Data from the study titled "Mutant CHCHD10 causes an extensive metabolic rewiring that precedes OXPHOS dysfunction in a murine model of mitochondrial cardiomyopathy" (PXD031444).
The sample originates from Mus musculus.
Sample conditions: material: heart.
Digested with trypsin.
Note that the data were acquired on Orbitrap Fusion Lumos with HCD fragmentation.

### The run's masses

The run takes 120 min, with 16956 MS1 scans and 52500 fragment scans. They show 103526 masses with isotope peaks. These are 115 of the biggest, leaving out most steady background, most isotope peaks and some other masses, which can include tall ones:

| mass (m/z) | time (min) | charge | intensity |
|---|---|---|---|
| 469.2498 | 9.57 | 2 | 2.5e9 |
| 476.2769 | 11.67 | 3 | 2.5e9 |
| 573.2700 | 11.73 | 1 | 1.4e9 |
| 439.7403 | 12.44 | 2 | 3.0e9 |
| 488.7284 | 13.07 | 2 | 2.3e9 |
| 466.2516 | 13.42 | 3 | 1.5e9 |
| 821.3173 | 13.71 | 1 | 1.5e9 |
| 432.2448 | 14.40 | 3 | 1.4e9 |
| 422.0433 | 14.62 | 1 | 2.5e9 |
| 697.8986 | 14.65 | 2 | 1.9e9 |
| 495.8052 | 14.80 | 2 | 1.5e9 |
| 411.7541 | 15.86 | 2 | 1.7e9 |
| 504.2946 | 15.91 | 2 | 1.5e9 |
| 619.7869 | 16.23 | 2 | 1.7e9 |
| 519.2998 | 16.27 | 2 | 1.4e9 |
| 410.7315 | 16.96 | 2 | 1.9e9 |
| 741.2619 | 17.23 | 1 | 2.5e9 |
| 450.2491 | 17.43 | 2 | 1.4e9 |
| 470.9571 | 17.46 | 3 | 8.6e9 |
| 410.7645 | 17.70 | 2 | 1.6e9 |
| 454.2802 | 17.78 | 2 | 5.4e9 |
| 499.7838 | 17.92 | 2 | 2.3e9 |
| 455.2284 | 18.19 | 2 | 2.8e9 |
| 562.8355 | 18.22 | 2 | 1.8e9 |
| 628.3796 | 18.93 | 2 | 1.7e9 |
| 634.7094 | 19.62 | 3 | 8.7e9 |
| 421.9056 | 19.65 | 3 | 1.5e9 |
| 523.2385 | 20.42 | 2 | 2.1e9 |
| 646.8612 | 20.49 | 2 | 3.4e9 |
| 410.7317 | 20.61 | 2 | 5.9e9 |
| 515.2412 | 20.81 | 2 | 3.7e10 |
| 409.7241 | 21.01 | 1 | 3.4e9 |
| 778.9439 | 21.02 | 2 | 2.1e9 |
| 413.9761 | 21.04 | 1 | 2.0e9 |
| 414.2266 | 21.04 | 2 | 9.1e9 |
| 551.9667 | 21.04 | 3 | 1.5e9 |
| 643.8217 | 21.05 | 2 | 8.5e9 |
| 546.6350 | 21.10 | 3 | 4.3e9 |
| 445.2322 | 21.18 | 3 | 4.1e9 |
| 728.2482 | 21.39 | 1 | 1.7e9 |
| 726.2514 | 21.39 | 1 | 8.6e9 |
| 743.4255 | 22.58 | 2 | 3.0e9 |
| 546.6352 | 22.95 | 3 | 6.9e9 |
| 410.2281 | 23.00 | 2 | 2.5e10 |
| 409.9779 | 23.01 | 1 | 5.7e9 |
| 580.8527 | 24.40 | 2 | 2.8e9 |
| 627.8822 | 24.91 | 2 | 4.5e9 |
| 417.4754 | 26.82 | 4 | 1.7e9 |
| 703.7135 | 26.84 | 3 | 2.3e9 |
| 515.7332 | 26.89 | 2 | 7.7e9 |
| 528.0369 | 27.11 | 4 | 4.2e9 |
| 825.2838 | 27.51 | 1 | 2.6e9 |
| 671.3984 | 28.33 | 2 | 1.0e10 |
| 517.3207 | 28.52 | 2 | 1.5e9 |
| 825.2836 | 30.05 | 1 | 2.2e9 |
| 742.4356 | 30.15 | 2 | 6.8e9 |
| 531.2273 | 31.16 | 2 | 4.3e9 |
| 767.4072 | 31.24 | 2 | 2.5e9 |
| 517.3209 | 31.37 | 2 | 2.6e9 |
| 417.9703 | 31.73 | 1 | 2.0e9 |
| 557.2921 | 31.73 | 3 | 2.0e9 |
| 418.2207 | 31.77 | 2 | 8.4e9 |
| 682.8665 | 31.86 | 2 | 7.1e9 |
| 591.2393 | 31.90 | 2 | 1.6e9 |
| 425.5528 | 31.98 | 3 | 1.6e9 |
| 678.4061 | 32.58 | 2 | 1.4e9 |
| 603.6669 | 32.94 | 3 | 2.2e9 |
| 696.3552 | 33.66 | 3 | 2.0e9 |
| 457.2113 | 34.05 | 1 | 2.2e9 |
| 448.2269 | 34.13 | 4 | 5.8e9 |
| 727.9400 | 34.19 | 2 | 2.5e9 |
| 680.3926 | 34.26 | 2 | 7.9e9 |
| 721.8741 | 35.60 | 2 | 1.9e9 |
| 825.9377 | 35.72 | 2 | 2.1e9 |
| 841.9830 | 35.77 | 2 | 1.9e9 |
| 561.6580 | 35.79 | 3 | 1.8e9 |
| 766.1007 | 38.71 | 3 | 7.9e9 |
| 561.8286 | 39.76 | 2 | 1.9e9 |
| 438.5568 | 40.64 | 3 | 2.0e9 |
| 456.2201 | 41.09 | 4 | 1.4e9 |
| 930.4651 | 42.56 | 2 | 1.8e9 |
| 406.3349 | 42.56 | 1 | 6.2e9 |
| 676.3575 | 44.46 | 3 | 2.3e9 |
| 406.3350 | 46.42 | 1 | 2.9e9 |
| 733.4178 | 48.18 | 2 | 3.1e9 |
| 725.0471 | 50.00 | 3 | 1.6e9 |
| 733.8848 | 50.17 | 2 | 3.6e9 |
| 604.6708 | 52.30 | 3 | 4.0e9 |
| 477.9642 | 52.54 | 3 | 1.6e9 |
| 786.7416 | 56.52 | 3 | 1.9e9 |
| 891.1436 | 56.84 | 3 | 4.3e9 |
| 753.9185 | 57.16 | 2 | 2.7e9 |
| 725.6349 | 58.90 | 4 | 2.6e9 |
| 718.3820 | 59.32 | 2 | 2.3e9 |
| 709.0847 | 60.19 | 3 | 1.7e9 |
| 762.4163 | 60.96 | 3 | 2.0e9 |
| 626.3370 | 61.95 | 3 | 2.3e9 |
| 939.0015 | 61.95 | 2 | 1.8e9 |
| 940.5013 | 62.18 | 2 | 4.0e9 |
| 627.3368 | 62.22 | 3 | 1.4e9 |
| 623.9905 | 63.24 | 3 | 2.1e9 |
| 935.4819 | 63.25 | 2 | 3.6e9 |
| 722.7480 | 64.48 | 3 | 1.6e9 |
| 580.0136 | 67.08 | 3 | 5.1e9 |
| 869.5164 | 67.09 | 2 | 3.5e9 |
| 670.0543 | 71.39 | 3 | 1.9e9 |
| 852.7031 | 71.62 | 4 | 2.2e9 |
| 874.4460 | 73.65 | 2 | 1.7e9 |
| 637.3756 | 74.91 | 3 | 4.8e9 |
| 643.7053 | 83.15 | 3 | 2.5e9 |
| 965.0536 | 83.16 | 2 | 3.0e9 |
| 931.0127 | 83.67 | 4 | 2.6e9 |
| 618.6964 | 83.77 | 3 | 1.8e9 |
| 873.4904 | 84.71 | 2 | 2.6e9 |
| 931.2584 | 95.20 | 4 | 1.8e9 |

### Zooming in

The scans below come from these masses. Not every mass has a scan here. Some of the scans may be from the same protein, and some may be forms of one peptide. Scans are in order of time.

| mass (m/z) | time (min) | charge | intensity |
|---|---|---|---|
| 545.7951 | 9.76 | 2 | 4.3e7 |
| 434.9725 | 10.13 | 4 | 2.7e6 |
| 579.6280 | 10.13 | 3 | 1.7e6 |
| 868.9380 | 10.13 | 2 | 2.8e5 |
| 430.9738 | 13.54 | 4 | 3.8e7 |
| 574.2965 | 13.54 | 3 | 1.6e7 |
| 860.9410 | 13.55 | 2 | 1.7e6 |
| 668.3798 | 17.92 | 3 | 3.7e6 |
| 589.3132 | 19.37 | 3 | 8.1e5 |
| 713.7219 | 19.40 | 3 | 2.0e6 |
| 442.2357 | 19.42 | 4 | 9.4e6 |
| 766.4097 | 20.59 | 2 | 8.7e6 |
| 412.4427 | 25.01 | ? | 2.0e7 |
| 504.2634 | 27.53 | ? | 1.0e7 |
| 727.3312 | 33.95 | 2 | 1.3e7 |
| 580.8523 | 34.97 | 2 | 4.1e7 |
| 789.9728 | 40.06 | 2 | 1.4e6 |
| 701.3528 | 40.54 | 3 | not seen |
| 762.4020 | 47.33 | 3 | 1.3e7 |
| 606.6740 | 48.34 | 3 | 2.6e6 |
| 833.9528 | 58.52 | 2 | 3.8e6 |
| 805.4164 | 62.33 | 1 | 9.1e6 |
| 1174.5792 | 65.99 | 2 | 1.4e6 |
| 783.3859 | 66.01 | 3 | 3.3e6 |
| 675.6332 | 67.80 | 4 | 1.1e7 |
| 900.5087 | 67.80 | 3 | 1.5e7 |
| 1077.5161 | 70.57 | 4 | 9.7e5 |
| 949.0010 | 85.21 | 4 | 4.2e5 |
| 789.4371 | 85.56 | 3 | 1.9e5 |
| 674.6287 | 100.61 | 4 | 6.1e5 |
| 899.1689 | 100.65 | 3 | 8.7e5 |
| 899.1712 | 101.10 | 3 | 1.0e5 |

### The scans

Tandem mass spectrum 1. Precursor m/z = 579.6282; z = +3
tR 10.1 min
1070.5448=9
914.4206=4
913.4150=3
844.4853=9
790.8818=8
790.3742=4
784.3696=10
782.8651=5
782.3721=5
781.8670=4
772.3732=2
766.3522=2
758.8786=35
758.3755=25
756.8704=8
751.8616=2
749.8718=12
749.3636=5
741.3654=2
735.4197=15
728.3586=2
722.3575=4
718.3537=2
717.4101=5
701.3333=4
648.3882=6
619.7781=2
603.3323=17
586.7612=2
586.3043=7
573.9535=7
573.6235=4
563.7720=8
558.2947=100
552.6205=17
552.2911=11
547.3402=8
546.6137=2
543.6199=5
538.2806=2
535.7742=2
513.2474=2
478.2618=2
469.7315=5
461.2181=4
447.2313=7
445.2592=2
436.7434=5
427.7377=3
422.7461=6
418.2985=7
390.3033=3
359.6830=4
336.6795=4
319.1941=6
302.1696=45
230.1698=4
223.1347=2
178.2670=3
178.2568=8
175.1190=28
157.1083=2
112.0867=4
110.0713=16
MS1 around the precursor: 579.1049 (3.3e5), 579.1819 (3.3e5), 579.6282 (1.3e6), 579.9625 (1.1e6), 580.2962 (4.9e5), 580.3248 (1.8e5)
Possible sequences:
1. (+304.21)-IETSHM(+15.99)DGTNRR: 99%
Peak identities: 110.07 is Imm-H; 112.09 is Imm-R-NH3; 157.11 is y1-H2O; 175.12 is y1; 223.13 is y3++; 302.17 is y5++; 359.68 is y6++; 390.30 is a1; 418.30 is b1; 427.74 is b5-H2O++; 436.74 is b5++; 445.26 is y3; 547.34 is b2; 558.29 is precursor-CH4SO+++; 573.62 is precursor-H2O+++; 573.95 is precursor-NH3+++; 586.30 is y5-NH3; 586.76 is y10-H2O++; 603.33 is y5; 648.39 is b3; 701.33 is y6-NH3; 717.41 is b4-H2O; 718.35 is y6; 735.42 is b4; 1070.54 is b7-CH4SO

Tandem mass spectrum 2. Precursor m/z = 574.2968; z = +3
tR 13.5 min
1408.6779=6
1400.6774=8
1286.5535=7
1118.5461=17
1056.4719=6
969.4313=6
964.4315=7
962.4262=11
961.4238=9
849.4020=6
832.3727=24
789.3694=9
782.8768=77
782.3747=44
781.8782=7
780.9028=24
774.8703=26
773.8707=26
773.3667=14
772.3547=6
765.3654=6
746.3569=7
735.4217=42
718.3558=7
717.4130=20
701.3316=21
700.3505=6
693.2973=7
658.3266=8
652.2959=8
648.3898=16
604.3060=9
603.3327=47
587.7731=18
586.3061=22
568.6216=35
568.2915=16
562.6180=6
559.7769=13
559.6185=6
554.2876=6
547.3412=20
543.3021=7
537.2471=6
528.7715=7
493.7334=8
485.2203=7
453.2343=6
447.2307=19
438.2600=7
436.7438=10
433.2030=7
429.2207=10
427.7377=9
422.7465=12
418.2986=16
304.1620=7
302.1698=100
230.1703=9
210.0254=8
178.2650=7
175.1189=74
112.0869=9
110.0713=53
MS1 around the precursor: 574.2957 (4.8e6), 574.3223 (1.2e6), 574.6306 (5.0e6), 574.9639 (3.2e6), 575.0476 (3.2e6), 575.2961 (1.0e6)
Against scan 1, this peptide measures about 15.99 Da lighter. The peaks in common include scan 1's b2, b3, b4, b5++, y1, y5, y5++ and y6.
Possible sequences:
1. (+304.21)-IETSHMDGTNRR: 99%
Peak identities: 110.07 is Imm-H; 112.09 is Imm-R-NH3; 175.12 is y1; 302.17 is y5++; 418.30 is b1; 427.74 is b5-H2O++; 429.22 is internal-GTNR; 436.74 is b5++; 485.22 is y8-NH3++; 493.73 is y8++; 537.25 is y9++; 547.34 is b2; 559.78 is b7++; 568.29 is precursor-H2O+++; 568.62 is precursor-NH3+++; 586.31 is y5-NH3; 587.77 is y10++; 603.33 is y5; 648.39 is b3; 652.30 is y11++; 700.35 is y6-H2O; 701.33 is y6-NH3; 717.41 is b4-H2O; 718.36 is y6; 735.42 is b4; 765.37 is b11-NH3++; 832.37 is y7-NH3; 849.40 is y7; 969.43 is y8-NH3; 1056.47 is y9-NH3; 1118.55 is b7; 1286.55 is y11-NH3

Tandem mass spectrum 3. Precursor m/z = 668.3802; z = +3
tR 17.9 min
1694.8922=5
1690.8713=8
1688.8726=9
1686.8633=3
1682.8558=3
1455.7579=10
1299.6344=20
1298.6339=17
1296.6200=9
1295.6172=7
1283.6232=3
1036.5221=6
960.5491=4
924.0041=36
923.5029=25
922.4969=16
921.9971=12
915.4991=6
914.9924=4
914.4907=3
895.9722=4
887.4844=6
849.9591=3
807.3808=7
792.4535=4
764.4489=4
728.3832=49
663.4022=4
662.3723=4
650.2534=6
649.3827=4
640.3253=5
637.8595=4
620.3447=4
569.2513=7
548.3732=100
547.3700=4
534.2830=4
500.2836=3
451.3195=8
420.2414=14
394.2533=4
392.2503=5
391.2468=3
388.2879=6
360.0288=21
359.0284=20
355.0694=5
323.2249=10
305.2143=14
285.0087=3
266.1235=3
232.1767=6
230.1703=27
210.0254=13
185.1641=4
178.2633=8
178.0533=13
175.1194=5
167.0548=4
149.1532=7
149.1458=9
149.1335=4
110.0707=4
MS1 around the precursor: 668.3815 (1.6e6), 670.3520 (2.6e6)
Possible sequences:
1. (+304.21)-DNSGEK(+304.21)TDPK(+304.21): 99%
Peak identities: 305.21 is whole tag; 392.25 is a1; 420.24 is b1; 451.32 is y1; 534.28 is b2; 548.37 is y2; 620.34 is b6++; 649.38 is internal-K(+304.21)TD; 662.37 is precursor-H2O+++; 663.40 is y3; 728.38 is b8++; 764.45 is y4; 792.45 is y9++; 807.38 is b5; 1455.76 is b8

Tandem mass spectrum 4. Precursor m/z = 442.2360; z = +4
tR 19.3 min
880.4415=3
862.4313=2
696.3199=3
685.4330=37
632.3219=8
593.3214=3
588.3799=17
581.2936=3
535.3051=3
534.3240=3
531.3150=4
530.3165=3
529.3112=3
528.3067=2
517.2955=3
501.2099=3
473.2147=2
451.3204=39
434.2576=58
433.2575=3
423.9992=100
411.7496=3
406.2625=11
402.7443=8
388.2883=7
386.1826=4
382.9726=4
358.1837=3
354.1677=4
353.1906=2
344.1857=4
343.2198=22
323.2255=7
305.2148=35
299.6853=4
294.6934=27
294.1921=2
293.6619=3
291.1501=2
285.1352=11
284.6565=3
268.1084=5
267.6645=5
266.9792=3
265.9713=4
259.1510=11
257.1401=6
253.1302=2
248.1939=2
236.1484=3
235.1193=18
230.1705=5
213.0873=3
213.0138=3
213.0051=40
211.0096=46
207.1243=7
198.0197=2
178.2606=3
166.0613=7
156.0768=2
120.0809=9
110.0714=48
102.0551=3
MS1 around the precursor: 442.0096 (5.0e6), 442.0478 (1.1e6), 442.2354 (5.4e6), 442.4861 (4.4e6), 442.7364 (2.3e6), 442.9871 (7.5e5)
Possible sequences:
1. (+304.21)-EM(+15.99)DTFHPHK(+304.21): 99%
Peak identities: 102.06 is Imm-E; 110.07 is Imm-H; 120.08 is Imm-F; 294.69 is y2++; 305.21 is whole tag; 343.22 is y3++; 386.18 is internal-TFH; 406.26 is a1; 411.75 is y4++; 434.26 is b1; 451.32 is y1; 501.21 is internal-DTFH; 517.30 is b2-CH4SO; 581.29 is b2; 588.38 is y2; 593.32 is y7++; 632.32 is b3-CH4SO; 685.43 is y3; 696.32 is b3; 880.44 is b5-CH4SO

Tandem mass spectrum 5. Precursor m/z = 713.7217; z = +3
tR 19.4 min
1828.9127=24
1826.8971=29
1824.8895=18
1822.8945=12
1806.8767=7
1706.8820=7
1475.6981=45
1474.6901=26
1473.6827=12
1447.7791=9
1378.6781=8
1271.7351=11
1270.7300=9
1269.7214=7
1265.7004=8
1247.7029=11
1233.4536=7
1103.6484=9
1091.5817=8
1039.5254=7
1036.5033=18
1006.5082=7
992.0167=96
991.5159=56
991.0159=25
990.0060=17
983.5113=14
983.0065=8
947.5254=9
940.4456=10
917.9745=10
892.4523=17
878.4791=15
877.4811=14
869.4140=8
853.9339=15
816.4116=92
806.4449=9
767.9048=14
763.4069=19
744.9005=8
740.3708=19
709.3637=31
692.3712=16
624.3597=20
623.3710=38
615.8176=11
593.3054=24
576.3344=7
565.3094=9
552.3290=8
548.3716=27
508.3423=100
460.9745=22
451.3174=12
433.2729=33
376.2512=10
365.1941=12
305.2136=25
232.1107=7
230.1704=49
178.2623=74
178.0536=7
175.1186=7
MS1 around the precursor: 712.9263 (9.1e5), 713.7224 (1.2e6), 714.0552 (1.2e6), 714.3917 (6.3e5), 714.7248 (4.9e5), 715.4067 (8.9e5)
Possible sequences:
1. (+304.21)-QC(+57.02)VAEGSPQRVN(+0.98)GK(+304.21): 99%
Peak identities: 305.21 is whole tag; 433.27 is b1; 451.32 is y1; 508.34 is y2; 552.33 is y7++; 565.31 is a2; 593.31 is b2; 623.37 is y3; 624.36 is y9++; 692.37 is b3; 709.36 is b10++; 763.41 is b4; 816.41 is b12++; 892.45 is b5; 1036.50 is b7; 1103.65 is y7; 1247.70 is y9; 1447.78 is y11; 1706.88 is y13

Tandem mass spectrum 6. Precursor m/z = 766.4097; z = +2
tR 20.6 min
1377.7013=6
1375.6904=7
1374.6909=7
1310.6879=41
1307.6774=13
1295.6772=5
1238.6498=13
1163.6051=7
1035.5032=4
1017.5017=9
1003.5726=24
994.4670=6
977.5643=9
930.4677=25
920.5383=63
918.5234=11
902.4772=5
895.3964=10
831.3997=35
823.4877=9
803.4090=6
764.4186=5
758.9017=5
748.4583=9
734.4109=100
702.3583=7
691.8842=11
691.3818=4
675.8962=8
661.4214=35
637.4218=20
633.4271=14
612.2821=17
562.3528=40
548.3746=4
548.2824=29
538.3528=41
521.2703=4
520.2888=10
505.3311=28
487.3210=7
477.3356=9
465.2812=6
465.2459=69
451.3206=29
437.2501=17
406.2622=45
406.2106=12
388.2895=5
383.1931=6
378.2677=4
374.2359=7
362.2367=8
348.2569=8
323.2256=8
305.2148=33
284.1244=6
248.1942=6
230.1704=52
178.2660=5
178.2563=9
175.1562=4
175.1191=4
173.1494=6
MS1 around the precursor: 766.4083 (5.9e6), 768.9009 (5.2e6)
Possible sequences:
1. (+304.21)-C(+57.02)M(+15.99)PGEVSK(+304.21): 99%
Peak identities: 284.12 is internal-PGE; 305.21 is whole tag; 383.19 is internal-PGEV; 437.25 is a1; 451.32 is y1; 465.25 is b1; 538.35 is y2; 548.28 is b2-CH4SO; 612.28 is b2; 637.42 is y3; 702.36 is b4-CH4SO; 734.41 is precursor-CH4SO++; 748.46 is y4-H2O; 823.49 is y5; 831.40 is b5-CH4SO; 895.40 is b5; 920.54 is y6; 930.47 is b6-CH4SO; 994.47 is b6; 1003.57 is y7-CH4SO; 1017.50 is b7-CH4SO

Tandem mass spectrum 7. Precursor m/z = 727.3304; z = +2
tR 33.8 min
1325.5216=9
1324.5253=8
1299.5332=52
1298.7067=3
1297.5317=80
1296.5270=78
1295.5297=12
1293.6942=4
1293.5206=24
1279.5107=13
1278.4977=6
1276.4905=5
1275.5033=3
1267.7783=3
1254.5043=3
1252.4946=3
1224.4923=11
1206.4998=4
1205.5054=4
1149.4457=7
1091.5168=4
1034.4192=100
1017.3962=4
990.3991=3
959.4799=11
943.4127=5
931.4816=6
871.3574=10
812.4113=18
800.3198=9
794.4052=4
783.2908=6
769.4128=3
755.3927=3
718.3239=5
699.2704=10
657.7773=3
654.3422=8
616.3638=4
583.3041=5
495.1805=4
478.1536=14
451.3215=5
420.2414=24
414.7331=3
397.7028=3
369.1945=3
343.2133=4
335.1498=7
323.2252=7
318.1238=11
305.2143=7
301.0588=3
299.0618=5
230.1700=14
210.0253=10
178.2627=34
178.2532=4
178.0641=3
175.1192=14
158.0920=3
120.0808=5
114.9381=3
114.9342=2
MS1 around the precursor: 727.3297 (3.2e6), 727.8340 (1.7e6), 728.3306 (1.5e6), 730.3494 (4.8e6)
Possible sequences:
1. (+304.21)-DYATGFC(+57.02)C(+57.02)R: 99%
Peak identities: 120.08 is Imm-F; 158.09 is y1-NH3; 175.12 is y1; 305.21 is whole tag; 318.12 is y2-NH3; 335.15 is y2; 420.24 is b1; 478.15 is y3-NH3; 495.18 is y3; 583.30 is b2; 654.34 is b3; 699.27 is y5; 718.32 is precursor-H2O++; 755.39 is b4; 783.29 is y6-NH3; 794.41 is b5-H2O; 800.32 is y6; 812.41 is b5; 871.36 is y7; 931.48 is a6; 959.48 is b6; 1017.40 is y8-NH3; 1034.42 is y8

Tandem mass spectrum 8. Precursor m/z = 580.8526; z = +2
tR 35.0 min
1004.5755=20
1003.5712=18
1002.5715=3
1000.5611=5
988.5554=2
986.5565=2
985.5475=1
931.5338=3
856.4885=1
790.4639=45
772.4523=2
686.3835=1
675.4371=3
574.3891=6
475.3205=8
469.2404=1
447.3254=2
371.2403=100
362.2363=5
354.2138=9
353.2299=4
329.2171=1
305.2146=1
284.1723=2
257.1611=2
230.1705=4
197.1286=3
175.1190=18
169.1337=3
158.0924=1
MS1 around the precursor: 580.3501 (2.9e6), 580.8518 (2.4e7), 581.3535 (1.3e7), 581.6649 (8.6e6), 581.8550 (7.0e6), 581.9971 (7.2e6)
Possible sequences:
1. (+304.21)-GIVTDPVR: 98%
Peak identities: 158.09 is y1-NH3; 169.13 is internal-PV-CO; 175.12 is y1; 197.13 is internal-PV; 257.16 is y2-NH3; 305.21 is whole tag; 353.23 is y3-H2O; 354.21 is y3-NH3; 362.24 is b1; 371.24 is y3; 447.33 is a2; 469.24 is y4-NH3; 475.32 is b2; 574.39 is b3; 675.44 is b4; 686.38 is y6; 772.45 is b5-H2O; 790.46 is b5

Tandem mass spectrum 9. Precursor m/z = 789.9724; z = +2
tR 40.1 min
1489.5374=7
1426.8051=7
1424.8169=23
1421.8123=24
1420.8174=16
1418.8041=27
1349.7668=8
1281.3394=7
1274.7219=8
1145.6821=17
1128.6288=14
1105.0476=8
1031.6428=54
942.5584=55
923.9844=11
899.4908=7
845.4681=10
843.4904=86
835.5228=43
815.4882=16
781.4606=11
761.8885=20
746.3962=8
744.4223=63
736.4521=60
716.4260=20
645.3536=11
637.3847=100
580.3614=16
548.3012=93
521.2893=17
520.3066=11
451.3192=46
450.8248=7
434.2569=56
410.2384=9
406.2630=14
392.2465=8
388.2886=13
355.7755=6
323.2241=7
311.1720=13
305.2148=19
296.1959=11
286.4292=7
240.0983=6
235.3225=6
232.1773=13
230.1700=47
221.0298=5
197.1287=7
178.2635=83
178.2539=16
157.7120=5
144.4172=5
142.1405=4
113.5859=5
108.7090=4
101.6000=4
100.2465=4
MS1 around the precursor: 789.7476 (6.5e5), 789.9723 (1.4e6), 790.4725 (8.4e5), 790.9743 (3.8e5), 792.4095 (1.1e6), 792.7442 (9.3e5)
Possible sequences:
1. (+304.21)-ENPVVVGEK(+304.21): 99%
Peak identities: 197.13 is internal-PV; 296.20 is internal-PVV; 305.21 is whole tag; 311.17 is internal-NPV; 406.26 is a1; 410.24 is internal-NPVV; 434.26 is b1; 451.32 is y1; 520.31 is a2; 548.30 is b2; 580.36 is y2; 637.38 is y3; 645.35 is b3; 716.43 is a4; 736.45 is y4; 744.42 is b4; 781.46 is precursor-NH3++; 835.52 is y5; 843.49 is b5; 942.56 is b6; 1031.64 is y7; 1128.63 is b8; 1145.68 is y8

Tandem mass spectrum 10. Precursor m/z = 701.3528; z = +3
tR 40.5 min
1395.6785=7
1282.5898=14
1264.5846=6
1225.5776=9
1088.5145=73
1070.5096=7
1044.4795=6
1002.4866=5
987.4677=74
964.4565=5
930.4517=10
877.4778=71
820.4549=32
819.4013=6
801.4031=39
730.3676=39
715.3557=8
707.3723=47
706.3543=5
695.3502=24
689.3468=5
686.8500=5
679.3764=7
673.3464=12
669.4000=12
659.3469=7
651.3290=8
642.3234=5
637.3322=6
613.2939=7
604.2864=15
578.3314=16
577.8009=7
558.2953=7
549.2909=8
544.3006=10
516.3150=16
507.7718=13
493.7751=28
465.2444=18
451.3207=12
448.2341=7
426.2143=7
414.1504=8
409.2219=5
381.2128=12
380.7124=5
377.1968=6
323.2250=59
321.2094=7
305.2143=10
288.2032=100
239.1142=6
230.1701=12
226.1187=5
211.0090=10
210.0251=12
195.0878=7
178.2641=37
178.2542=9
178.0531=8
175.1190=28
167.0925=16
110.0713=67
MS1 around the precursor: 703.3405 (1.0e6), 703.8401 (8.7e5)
Possible sequences:
1. (+304.21)-C(+57.02)LELGHTGEAGPQAMAR: 99%
Peak identities: 110.07 is Imm-H; 167.09 is internal-GH-CO; 175.12 is y1; 195.09 is internal-GH; 226.12 is internal-PQ; 239.11 is internal-HT; 305.21 is whole tag; 377.20 is y3; 409.22 is internal-LGHT; 448.23 is y4; 465.24 is b1; 507.77 is b6++; 549.29 is b7-H2O++; 558.30 is b7++; 577.80 is b8-H2O++; 578.33 is b2; 604.29 is y12-H2O++; 613.29 is y12++; 642.32 is b9-H2O++; 651.33 is b9++; 673.35 is y6; 679.38 is a3; 686.85 is b10++; 695.35 is precursor-H2O+++; 706.35 is b11-H2O++; 707.37 is b3; 715.36 is b11++; 730.37 is y7; 801.40 is y8; 819.40 is y16++; 820.45 is b4; 877.48 is b5; 930.45 is y9; 987.47 is y10; 1070.51 is y11-H2O; 1088.51 is y11; 1225.58 is y12; 1264.58 is y13-H2O; 1282.59 is y13; 1395.68 is y14

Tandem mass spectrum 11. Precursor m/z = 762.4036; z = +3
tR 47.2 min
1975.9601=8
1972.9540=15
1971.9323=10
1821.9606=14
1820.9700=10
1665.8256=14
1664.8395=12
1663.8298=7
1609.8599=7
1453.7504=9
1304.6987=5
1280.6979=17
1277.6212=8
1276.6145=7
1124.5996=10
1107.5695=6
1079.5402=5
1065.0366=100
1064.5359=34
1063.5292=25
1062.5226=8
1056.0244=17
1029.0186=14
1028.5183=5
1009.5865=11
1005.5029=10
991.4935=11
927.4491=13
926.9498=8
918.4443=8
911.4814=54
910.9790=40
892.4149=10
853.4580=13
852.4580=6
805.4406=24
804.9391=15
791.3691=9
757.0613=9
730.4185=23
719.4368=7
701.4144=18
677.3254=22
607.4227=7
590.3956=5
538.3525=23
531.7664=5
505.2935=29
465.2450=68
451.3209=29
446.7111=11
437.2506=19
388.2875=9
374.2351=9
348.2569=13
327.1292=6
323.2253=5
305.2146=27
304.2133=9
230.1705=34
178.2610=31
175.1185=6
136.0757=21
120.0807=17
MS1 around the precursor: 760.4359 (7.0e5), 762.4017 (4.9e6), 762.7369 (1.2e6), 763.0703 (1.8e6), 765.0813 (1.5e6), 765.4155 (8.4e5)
Possible sequences:
1. (+304.21)-C(+57.02)PDNTLGVDC(+57.02)IERK(+304.21): 99%
Peak identities: 304.21 is y2++; 305.21 is whole tag; 327.13 is internal-PDN; 437.25 is a1; 451.32 is y1; 465.25 is b1; 505.29 is y5++; 590.40 is y2-NH3; 607.42 is y2; 677.33 is b3; 719.44 is y3-NH3; 791.37 is b4; 804.94 is y11++; 805.44 is y11++ isotope; 892.41 is b5; 910.98 is y13++; 911.48 is y13++ isotope; 1005.50 is b6; 1009.59 is y5; 1062.52 is b7; 1107.57 is y6-NH3; 1124.60 is y6; 1276.61 is b9; 1277.62 is b9 isotope; 1280.70 is y8

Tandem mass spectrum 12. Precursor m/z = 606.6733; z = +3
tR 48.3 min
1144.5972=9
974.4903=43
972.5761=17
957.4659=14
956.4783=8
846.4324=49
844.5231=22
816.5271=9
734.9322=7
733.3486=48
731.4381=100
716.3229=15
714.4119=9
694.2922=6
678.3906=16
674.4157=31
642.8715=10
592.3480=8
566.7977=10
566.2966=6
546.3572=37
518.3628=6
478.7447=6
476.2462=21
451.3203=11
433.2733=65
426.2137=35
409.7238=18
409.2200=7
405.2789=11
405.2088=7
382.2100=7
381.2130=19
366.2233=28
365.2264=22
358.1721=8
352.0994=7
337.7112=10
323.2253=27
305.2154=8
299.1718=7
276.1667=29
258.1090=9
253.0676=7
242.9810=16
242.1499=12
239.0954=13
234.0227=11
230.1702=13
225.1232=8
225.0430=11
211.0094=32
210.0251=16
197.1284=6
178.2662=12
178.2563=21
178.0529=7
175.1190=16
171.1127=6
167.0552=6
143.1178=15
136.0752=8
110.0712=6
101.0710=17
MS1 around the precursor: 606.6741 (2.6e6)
Possible sequences:
1. (+304.21)-QLQGIQIQEAETR: 99%
Peak identities: 101.07 is Imm-Q; 143.12 is internal-GI-CO; 171.11 is internal-GI; 175.12 is y1; 242.15 is internal-LQ; 258.11 is internal-QE; 276.17 is y2; 299.17 is internal-LQG; 305.22 is whole tag; 358.17 is y6-H2O++; 405.21 is y3; 405.28 is a1; 433.27 is b1; 476.25 is y4; 478.74 is y8-H2O++; 518.36 is a2; 546.36 is b2; 674.42 is b3; 714.41 is b4-NH3; 716.32 is y6-NH3; 731.44 is b4; 733.35 is y6; 816.53 is a5; 844.52 is b5; 846.43 is y7; 956.48 is y8-H2O; 957.47 is y8-NH3; 972.58 is b6; 974.49 is y8; 1144.60 is y10

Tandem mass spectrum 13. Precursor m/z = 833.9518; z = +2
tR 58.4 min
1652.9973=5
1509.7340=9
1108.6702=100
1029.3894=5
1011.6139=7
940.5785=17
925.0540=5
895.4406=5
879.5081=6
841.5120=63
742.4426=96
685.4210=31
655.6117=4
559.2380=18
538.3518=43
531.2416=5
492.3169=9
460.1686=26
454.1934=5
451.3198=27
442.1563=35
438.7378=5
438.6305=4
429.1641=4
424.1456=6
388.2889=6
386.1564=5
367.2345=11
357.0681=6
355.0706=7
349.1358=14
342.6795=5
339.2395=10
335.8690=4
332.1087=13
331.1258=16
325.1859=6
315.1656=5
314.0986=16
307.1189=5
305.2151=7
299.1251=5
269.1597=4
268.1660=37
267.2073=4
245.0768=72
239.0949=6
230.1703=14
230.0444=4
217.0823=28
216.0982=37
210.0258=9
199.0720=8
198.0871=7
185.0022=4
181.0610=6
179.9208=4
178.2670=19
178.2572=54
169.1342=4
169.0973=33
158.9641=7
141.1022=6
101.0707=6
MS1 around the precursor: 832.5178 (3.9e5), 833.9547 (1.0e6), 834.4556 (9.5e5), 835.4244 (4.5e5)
Possible sequences:
1. DESQVPAVVGFSK(+304.21): 99%
Peak identities: 101.07 is Imm-Q; 141.10 is internal-PA-CO; 169.10 is internal-PA; 198.09 is internal-SQ-H2O; 216.10 is internal-SQ; 217.08 is a2; 245.08 is b2; 268.17 is internal-VPA; 305.22 is whole tag; 314.10 is b3-H2O; 315.17 is internal-SQV; 325.19 is internal-QVP; 332.11 is b3; 367.23 is internal-VPAV; 442.16 is b4-H2O; 451.32 is y1; 460.17 is b4; 531.24 is a5; 538.35 is y2; 559.24 is b5; 685.42 is y3; 742.44 is y4; 841.51 is y5; 940.58 is y6; 1011.61 is y7; 1108.67 is y8

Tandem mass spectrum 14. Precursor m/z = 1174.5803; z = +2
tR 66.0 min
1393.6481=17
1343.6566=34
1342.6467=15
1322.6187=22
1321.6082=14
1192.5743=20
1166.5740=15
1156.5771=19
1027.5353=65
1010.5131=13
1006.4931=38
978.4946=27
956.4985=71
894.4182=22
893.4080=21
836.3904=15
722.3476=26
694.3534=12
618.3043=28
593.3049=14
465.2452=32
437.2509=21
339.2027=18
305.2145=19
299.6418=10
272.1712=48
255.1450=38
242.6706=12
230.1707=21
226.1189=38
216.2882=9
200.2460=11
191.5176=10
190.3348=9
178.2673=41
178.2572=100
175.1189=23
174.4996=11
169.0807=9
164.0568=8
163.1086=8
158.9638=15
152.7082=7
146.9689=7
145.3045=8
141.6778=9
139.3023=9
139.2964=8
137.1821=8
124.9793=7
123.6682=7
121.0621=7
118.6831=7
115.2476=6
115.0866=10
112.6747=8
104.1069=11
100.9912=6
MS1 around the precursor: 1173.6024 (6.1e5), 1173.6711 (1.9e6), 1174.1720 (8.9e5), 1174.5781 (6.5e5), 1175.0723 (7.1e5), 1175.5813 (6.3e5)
Possible sequences:
1. (+304.21)-C(+57.02)QENGLWEAPQISC(+57.02)VPR: 99%
Peak identities: 175.12 is y1; 226.12 is internal-PQ; 255.15 is y2-NH3; 272.17 is y2; 305.21 is whole tag; 339.20 is internal-PQI; 437.25 is a1; 465.25 is b1; 593.30 is b2; 618.30 is y5; 694.35 is a3; 722.35 is b3; 836.39 is b4; 893.41 is b5; 894.42 is b5 isotope; 956.50 is y8; 978.49 is a6; 1006.49 is b6; 1010.51 is y9-NH3; 1027.54 is y9; 1156.58 is y10; 1192.57 is b7; 1321.61 is b8; 1322.62 is b8 isotope; 1342.65 is y11

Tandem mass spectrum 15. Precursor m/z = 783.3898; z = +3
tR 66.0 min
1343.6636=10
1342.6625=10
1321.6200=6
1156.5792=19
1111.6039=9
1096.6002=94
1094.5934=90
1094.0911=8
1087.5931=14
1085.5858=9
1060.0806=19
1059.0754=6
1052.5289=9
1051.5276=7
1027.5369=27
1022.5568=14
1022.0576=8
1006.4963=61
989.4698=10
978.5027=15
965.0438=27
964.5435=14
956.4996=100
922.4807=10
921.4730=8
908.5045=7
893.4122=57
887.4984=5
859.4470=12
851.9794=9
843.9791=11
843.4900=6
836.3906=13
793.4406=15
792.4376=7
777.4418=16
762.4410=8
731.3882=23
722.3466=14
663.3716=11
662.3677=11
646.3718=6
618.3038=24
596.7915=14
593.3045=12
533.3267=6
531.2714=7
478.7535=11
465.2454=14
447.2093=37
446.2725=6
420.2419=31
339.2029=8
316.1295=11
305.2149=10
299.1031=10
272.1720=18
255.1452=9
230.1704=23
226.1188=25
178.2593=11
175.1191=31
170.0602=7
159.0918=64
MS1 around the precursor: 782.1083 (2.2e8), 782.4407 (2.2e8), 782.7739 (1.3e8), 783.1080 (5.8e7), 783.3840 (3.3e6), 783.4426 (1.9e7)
The same neutral mass as scan 14, in a different charge state and at about the same time. Recurring here: that scan's b8, y1, y2, y5, y8, y9, y10 and y11.
Possible sequences:
1. (+304.21)-C(+57.02)QENGLWEAPQISC(+57.02)VPR: 99%
Peak identities: 159.09 is Imm-W; 175.12 is y1; 226.12 is internal-PQ; 255.15 is y2-NH3; 272.17 is y2; 305.21 is whole tag; 316.13 is internal-WE; 339.20 is internal-PQI; 465.25 is b1; 478.75 is y8++; 531.27 is y4; 593.30 is b2; 618.30 is y5; 722.35 is b3; 731.39 is y6; 836.39 is b4; 859.45 is y7; 893.41 is b5; 956.50 is y8; 978.50 is a6; 989.47 is b6-NH3; 1006.50 is b6; 1027.54 is y9; 1156.58 is y10; 1321.62 is b8; 1342.66 is y11; 1343.66 is y11 isotope

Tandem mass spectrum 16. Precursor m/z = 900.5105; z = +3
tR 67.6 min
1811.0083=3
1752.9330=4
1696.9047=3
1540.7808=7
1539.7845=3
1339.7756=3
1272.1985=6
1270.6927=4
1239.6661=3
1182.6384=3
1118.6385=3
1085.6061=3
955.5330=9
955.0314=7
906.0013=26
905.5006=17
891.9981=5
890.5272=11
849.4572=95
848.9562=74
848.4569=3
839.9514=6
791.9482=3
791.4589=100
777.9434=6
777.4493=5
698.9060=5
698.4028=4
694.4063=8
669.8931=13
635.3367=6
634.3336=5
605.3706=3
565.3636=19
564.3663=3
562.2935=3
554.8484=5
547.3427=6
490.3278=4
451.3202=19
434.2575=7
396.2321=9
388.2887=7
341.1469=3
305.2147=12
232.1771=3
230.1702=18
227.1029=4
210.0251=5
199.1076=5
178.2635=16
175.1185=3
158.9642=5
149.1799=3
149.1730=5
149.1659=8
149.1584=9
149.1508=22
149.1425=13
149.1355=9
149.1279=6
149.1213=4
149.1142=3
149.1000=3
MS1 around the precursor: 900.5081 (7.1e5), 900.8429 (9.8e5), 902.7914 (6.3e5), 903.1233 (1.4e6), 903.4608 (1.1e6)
Possible sequences:
1. (+304.21)-ELK(+304.21)ETEGWDIVPENK(+304.21): 99%
Peak identities: 199.11 is internal-PE-CO; 227.10 is internal-PE; 305.21 is whole tag; 341.15 is internal-PEN; 396.23 is y4++; 434.26 is b1; 451.32 is y1; 490.33 is b3++; 547.34 is b2; 554.85 is b4++; 565.36 is y2; 605.37 is b5++; 669.89 is b6++; 694.41 is y3; 698.40 is b7++; 698.91 is b7++ isotope; 791.46 is y4; 839.95 is b9-H2O++; 848.96 is b9++; 849.46 is b9++ isotope; 890.53 is y5; 905.50 is b10++; 906.00 is b10++ isotope; 955.03 is b11++; 955.53 is b11++ isotope; 1118.64 is y7; 1696.90 is b9

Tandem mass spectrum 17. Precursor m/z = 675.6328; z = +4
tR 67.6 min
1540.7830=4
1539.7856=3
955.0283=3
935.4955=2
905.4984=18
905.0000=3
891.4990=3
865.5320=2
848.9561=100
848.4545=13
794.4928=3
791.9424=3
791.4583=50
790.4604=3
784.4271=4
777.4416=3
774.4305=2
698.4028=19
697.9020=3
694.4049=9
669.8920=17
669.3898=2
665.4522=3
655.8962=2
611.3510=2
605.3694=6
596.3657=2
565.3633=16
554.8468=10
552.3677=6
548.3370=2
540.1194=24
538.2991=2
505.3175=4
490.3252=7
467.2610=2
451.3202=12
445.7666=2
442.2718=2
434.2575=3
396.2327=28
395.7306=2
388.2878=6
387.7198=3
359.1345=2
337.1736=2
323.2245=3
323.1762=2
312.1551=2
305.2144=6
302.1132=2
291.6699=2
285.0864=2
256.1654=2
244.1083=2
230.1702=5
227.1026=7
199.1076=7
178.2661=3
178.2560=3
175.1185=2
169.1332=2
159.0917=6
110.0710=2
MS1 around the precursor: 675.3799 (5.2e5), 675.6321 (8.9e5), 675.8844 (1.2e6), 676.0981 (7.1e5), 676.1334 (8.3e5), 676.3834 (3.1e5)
The same neutral mass as scan 16, at another charge and at about the same time. The peaks in common include scan 16's b9++, b10++, b11++, y1, y2, y3, y4 and y4++.
Possible sequences:
1. (+304.21)-ELK(+304.21)ETEGWDIVPENK(+304.21): 99%
Peak identities: 159.09 is Imm-W; 199.11 is internal-PE-CO; 227.10 is internal-PE; 244.11 is internal-GW; 302.11 is internal-WD; 305.21 is whole tag; 359.13 is internal-GWD; 387.72 is y4-NH3++; 396.23 is y4++; 434.26 is b1; 445.77 is y5++; 451.32 is y1; 490.33 is b3++; 548.34 is y2-NH3; 554.85 is b4++; 565.36 is y2; 596.37 is b5-H2O++; 605.37 is b5++; 669.89 is b6++; 694.40 is y3; 698.40 is b7++; 774.43 is y4-NH3; 791.46 is y4; 848.96 is b9++; 905.50 is b10++; 955.03 is b11++

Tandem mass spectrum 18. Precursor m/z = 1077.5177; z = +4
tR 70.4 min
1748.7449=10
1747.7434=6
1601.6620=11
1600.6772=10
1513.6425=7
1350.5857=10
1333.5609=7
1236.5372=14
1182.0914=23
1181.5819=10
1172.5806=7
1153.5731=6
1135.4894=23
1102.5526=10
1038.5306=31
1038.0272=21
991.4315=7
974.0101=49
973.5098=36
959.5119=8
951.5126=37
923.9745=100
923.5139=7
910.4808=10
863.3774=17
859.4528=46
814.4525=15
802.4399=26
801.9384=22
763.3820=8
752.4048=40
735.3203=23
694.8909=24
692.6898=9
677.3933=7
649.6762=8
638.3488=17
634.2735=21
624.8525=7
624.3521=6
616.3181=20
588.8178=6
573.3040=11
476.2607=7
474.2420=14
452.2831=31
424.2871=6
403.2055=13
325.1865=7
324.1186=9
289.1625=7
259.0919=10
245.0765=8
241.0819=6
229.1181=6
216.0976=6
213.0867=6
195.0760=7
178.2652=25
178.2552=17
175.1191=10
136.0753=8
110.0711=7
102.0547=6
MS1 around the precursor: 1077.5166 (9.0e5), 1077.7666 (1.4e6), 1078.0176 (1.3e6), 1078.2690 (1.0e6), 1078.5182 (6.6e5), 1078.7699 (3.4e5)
Possible sequences:
1. (+304.21)-FPQHHPQVIDVDEVEETGVVFSYNTGSQQTC(+57.02)ANNR: 99%
Peak identities: 102.05 is Imm-E; 110.07 is Imm-H; 136.08 is Imm-Y; 175.12 is y1; 216.10 is internal-NT; 229.12 is internal-ID; 241.08 is internal-EE-H2O; 245.08 is internal-DE; 259.09 is internal-EE; 289.16 is y2; 325.19 is internal-PQV; 403.21 is y3; 424.29 is a1; 452.28 is b1; 474.24 is y4; 476.26 is b5++; 573.30 is b12+++; 588.82 is b7++; 616.32 is b13+++; 634.27 is y5; 638.35 is b8++; 677.39 is b3; 694.89 is b9++; 735.32 is y6; 752.40 is b10++; 801.94 is b11++; 802.44 is b11++ isotope; 814.45 is b4; 859.45 is b12++; 863.38 is y7; 923.51 is a5; 923.97 is b13++; 951.51 is b5; 973.51 is b14++; 974.01 is b14++ isotope; 991.43 is y8; 1038.03 is b15++; 1038.53 is b15++ isotope; 1102.55 is b16++; 1135.49 is y10; 1172.58 is b18-H2O++; 1181.58 is b18++; 1182.09 is b18++ isotope; 1236.54 is y11; 1333.56 is y12-NH3; 1350.59 is y12; 1513.64 is y13; 1600.68 is y14; 1747.74 is y15; 1748.74 is y15 isotope

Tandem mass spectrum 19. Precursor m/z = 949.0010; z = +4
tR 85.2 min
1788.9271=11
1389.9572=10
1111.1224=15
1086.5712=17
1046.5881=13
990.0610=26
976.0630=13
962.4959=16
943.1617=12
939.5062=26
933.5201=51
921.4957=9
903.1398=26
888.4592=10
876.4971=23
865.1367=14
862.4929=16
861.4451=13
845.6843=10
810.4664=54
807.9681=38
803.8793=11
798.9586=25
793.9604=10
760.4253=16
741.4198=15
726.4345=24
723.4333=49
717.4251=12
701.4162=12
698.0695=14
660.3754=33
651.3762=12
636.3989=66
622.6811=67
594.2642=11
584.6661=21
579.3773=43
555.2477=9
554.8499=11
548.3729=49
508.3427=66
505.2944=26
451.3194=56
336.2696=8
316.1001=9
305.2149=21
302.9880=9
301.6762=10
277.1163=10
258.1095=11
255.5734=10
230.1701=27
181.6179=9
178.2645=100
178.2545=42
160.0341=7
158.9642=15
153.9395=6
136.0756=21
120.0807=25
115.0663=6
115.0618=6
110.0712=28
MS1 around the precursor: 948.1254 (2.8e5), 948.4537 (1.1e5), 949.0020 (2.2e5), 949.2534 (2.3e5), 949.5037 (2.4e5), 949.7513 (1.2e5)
Possible sequences:
1. (+304.21)-LEK(+304.21)EIETYHNLLEGGQEDFESSGAGK(+304.21): 99%
Peak identities: 110.07 is Imm-H; 120.08 is Imm-F; 136.08 is Imm-Y; 258.11 is internal-QE; 277.12 is internal-FE; 305.21 is whole tag; 451.32 is y1; 508.34 is y2; 554.85 is b4++; 579.38 is y3; 584.67 is b9+++; 622.68 is b10+++; 636.40 is y4; 660.38 is b11+++; 698.07 is b12+++; 717.43 is b7-H2O++; 723.43 is y5; 726.43 is b7++; 798.96 is b8-H2O++; 807.97 is b8++; 810.47 is y6; 876.50 is b9++; 903.14 is b18+++; 921.50 is y7-H2O; 933.52 is b10++; 939.51 is y7; 990.06 is b11++; 1086.57 is y8; 1111.12 is b13++

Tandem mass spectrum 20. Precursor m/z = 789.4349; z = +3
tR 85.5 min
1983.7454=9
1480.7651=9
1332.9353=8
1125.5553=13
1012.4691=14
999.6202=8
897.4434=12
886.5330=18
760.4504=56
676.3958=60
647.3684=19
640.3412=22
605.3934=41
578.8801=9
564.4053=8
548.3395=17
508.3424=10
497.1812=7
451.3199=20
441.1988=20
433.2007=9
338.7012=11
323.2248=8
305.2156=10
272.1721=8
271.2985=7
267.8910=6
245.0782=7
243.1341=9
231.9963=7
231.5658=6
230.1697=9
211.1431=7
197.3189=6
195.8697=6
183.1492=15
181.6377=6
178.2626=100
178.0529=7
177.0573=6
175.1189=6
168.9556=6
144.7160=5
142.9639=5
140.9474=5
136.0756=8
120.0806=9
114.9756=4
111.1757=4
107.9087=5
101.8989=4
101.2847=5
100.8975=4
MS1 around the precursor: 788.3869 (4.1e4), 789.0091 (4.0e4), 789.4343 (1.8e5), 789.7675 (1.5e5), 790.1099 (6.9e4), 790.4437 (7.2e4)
Possible sequences:
1. (+304.21)-ATAQPIIEILDEQPSPSPR: 99%
Peak identities: 175.12 is y1; 272.17 is y2; 305.22 is whole tag; 548.34 is b3; 640.34 is y6; 676.40 is b4; 886.53 is b6; 897.44 is y8; 999.62 is b7; 1012.47 is y9; 1125.56 is y10; 1480.77 is y13

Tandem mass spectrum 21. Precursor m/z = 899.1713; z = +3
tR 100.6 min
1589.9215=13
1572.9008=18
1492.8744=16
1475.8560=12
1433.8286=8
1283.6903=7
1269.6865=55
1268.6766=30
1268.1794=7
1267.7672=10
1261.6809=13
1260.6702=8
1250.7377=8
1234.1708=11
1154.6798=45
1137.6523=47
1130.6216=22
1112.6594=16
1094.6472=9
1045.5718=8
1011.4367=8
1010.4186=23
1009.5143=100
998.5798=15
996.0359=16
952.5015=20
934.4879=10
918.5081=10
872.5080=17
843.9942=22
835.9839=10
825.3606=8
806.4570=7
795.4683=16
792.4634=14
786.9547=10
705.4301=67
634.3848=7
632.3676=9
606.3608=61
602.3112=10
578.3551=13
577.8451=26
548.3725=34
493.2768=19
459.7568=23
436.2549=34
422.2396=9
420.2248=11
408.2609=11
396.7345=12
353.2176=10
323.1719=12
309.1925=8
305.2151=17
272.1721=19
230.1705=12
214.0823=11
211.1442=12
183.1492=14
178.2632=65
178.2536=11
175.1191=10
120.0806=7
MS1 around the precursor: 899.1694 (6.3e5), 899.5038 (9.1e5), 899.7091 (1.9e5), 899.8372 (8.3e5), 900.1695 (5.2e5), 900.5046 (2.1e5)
Possible sequences:
1. (+304.21)-MGLVSC(+57.02)GPPPQLPLAQIFGRPR: 99%
Peak identities: 120.08 is Imm-F; 175.12 is y1; 183.15 is internal-LP-CO; 211.14 is internal-LP; 272.17 is y2; 305.22 is whole tag; 323.17 is internal-PPQ; 408.26 is a1; 420.22 is internal-PPPQ; 436.25 is b1; 493.28 is b2; 577.85 is y10++; 606.36 is b3; 632.37 is y5; 634.38 is y11++; 705.43 is b4; 786.95 is y14-NH3++; 792.46 is b5; 795.47 is y14++; 843.99 is y15++; 872.51 is y16++; 934.49 is b6-H2O; 952.50 is b6; 996.04 is y18++; 1009.51 is b7; 1045.57 is y19++; 1130.62 is y21++; 1137.65 is y10-NH3; 1154.68 is y10; 1250.74 is y11-NH3; 1267.77 is y11; 1475.86 is y13-NH3; 1492.87 is y13; 1572.90 is y14-NH3; 1589.92 is y14

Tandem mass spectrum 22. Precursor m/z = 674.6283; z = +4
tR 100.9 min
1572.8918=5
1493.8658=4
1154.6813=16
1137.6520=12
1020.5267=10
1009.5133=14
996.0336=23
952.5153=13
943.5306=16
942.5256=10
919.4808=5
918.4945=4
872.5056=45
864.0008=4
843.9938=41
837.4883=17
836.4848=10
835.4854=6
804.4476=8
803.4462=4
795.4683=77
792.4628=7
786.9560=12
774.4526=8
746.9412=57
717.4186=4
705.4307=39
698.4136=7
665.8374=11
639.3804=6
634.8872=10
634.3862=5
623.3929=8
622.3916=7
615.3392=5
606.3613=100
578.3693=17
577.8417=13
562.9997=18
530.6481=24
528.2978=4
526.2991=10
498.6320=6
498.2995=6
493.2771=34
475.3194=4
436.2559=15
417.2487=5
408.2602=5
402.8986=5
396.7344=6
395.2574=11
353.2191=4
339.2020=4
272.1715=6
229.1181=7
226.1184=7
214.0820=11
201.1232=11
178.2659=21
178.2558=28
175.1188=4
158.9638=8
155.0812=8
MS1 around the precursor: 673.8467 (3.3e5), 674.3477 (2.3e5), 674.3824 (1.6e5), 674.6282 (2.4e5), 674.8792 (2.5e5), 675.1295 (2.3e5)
The same neutral mass as scan 21, at another charge and at about the same time. Shared peaks include that scan's y2, y10, y10++, y11++, y14++, y15++, y16++ and y18++.
Possible sequences:
1. (+304.21)-MGLVSC(+57.02)GPPPQLPLAQIFGRPR: 99%
Peak identities: 155.08 is internal-GP; 175.12 is y1; 226.12 is internal-PQ; 272.17 is y2; 339.20 is internal-PQL; 408.26 is a1; 436.26 is b1; 493.28 is b2; 498.30 is y13+++; 498.63 is y13+++ isotope; 530.65 is y14+++; 563.00 is y15+++; 577.84 is y10++; 578.37 is a3; 606.36 is b3; 615.34 is y5-NH3; 634.39 is y11++; 698.41 is y12++; 705.43 is b4; 746.94 is y13++; 774.45 is b5-H2O; 786.96 is y14-NH3++; 792.46 is b5; 795.47 is y14++; 835.49 is y15-NH3++; 843.99 is y15++; 872.51 is y16++; 952.52 is y17++; 996.03 is y18++; 1009.51 is b7; 1137.65 is y10-NH3; 1154.68 is y10; 1572.89 is y14-NH3

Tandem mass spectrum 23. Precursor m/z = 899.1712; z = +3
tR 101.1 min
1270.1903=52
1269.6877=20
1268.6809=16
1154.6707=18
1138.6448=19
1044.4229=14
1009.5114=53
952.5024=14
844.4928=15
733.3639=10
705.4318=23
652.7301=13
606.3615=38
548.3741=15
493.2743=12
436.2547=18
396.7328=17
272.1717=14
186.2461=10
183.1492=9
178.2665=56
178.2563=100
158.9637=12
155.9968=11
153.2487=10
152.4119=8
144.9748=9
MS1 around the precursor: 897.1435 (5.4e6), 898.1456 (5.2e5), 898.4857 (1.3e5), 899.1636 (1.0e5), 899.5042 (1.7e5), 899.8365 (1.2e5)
The same precursor as scan 21. Recurring here: that scan's b1, b2, b3, b4, b6, b7, y2 and y10.
Possible sequences:
1. (+304.21)-MGLVSC(+57.02)GPPPQLPLAQIFGRPR: 90%
Peak identities: 272.17 is y2; 436.25 is b1; 493.27 is b2; 606.36 is b3; 705.43 is b4; 952.50 is b6; 1009.51 is b7; 1154.67 is y10

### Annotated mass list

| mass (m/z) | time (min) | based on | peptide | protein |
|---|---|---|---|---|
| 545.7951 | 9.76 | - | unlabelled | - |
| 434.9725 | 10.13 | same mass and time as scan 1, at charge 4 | (+304.21)-IETSHM(+15.99)DGTNRR | Nid1 |
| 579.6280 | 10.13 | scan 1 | (+304.21)-IETSHM(+15.99)DGTNRR | Nid1 |
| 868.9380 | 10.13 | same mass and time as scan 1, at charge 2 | (+304.21)-IETSHM(+15.99)DGTNRR | Nid1 |
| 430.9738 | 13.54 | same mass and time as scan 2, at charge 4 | (+304.21)-IETSHMDGTNRR | Nid1 |
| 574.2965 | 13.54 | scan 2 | (+304.21)-IETSHMDGTNRR | Nid1 |
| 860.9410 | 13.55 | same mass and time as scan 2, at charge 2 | (+304.21)-IETSHMDGTNRR | Nid1 |
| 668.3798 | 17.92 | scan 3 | (+304.21)-DNSGEK(+304.21)TDPK(+304.21) | Hdac2 |
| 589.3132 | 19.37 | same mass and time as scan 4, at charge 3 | (+304.21)-EM(+15.99)DTFHPHK(+304.21) | Nid1 |
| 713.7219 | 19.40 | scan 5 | (+304.21)-QC(+57.02)VAEGSPQRVN(+0.98)GK(+304.21) | Nid1 |
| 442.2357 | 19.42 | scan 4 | (+304.21)-EM(+15.99)DTFHPHK(+304.21) | Nid1 |
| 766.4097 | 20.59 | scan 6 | (+304.21)-C(+57.02)M(+15.99)PGEVSK(+304.21) | Nid1 |
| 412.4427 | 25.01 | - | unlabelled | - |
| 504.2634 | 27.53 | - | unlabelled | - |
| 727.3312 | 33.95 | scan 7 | (+304.21)-DYATGFC(+57.02)C(+57.02)R | Nid1 |
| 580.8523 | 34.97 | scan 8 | (+304.21)-GIVTDPVR | Nid1 |
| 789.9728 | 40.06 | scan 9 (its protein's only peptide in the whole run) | (+304.21)-ENPVVVGEK(+304.21) | Zfand6 (rests on one peptide) |
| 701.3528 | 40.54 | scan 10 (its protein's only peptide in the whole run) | (+304.21)-C(+57.02)LELGHTGEAGPQAMAR | Pfas (rests on one peptide) |
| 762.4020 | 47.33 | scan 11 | (+304.21)-C(+57.02)PDNTLGVDC(+57.02)IERK(+304.21) | Nid1 |
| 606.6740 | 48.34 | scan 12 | (+304.21)-QLQGIQIQEAETR | Rabep1 |
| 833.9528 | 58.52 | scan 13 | DESQVPAVVGFSK(+304.21) | Nid1 |
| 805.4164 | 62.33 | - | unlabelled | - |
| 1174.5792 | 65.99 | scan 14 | (+304.21)-C(+57.02)QENGLWEAPQISC(+57.02)VPR | Bcan |
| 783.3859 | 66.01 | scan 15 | (+304.21)-C(+57.02)QENGLWEAPQISC(+57.02)VPR | Bcan |
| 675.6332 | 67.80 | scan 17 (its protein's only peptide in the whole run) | (+304.21)-ELK(+304.21)ETEGWDIVPENK(+304.21) | Dnpep (rests on one peptide) |
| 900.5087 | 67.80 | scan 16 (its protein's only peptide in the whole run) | (+304.21)-ELK(+304.21)ETEGWDIVPENK(+304.21) | Dnpep (rests on one peptide) |
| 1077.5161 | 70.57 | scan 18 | (+304.21)-FPQHHPQVIDVDEVEETGVVFSYNTGSQQTC(+57.02)ANNR | Nid1 |
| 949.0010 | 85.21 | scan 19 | (+304.21)-LEK(+304.21)EIETYHNLLEGGQEDFESSGAGK(+304.21) | KRT9 of Homo sapiens (or a close relative), a contaminant |
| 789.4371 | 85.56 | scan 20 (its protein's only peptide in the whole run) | (+304.21)-ATAQPIIEILDEQPSPSPR | Sp110 (rests on one peptide) |
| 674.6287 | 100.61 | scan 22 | (+304.21)-MGLVSC(+57.02)GPPPQLPLAQIFGRPR | Bcan |
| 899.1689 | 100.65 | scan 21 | (+304.21)-MGLVSC(+57.02)GPPPQLPLAQIFGRPR | Bcan |
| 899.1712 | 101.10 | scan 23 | (+304.21)-MGLVSC(+57.02)GPPPQLPLAQIFGRPR | Bcan |

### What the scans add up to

- Scans 1, 2, 4, 5, 6, 7, 8, 11, 13 and 18: 9 peptides of Nidogen-1 (Nid1, P10493). These scans cover residues 211-223, 358-392, 403-411, 422-435, 837-844, 1066-1073, 1088-1099, 1181-1189 and 1232-1245 of its 1245 residues.
- Scans 14, 15, 21, 22 and 23: 2 peptides of Brevican core protein (Bcan, Q61361). These scans cover residues 786-807 and 834-850 of its 883 residues.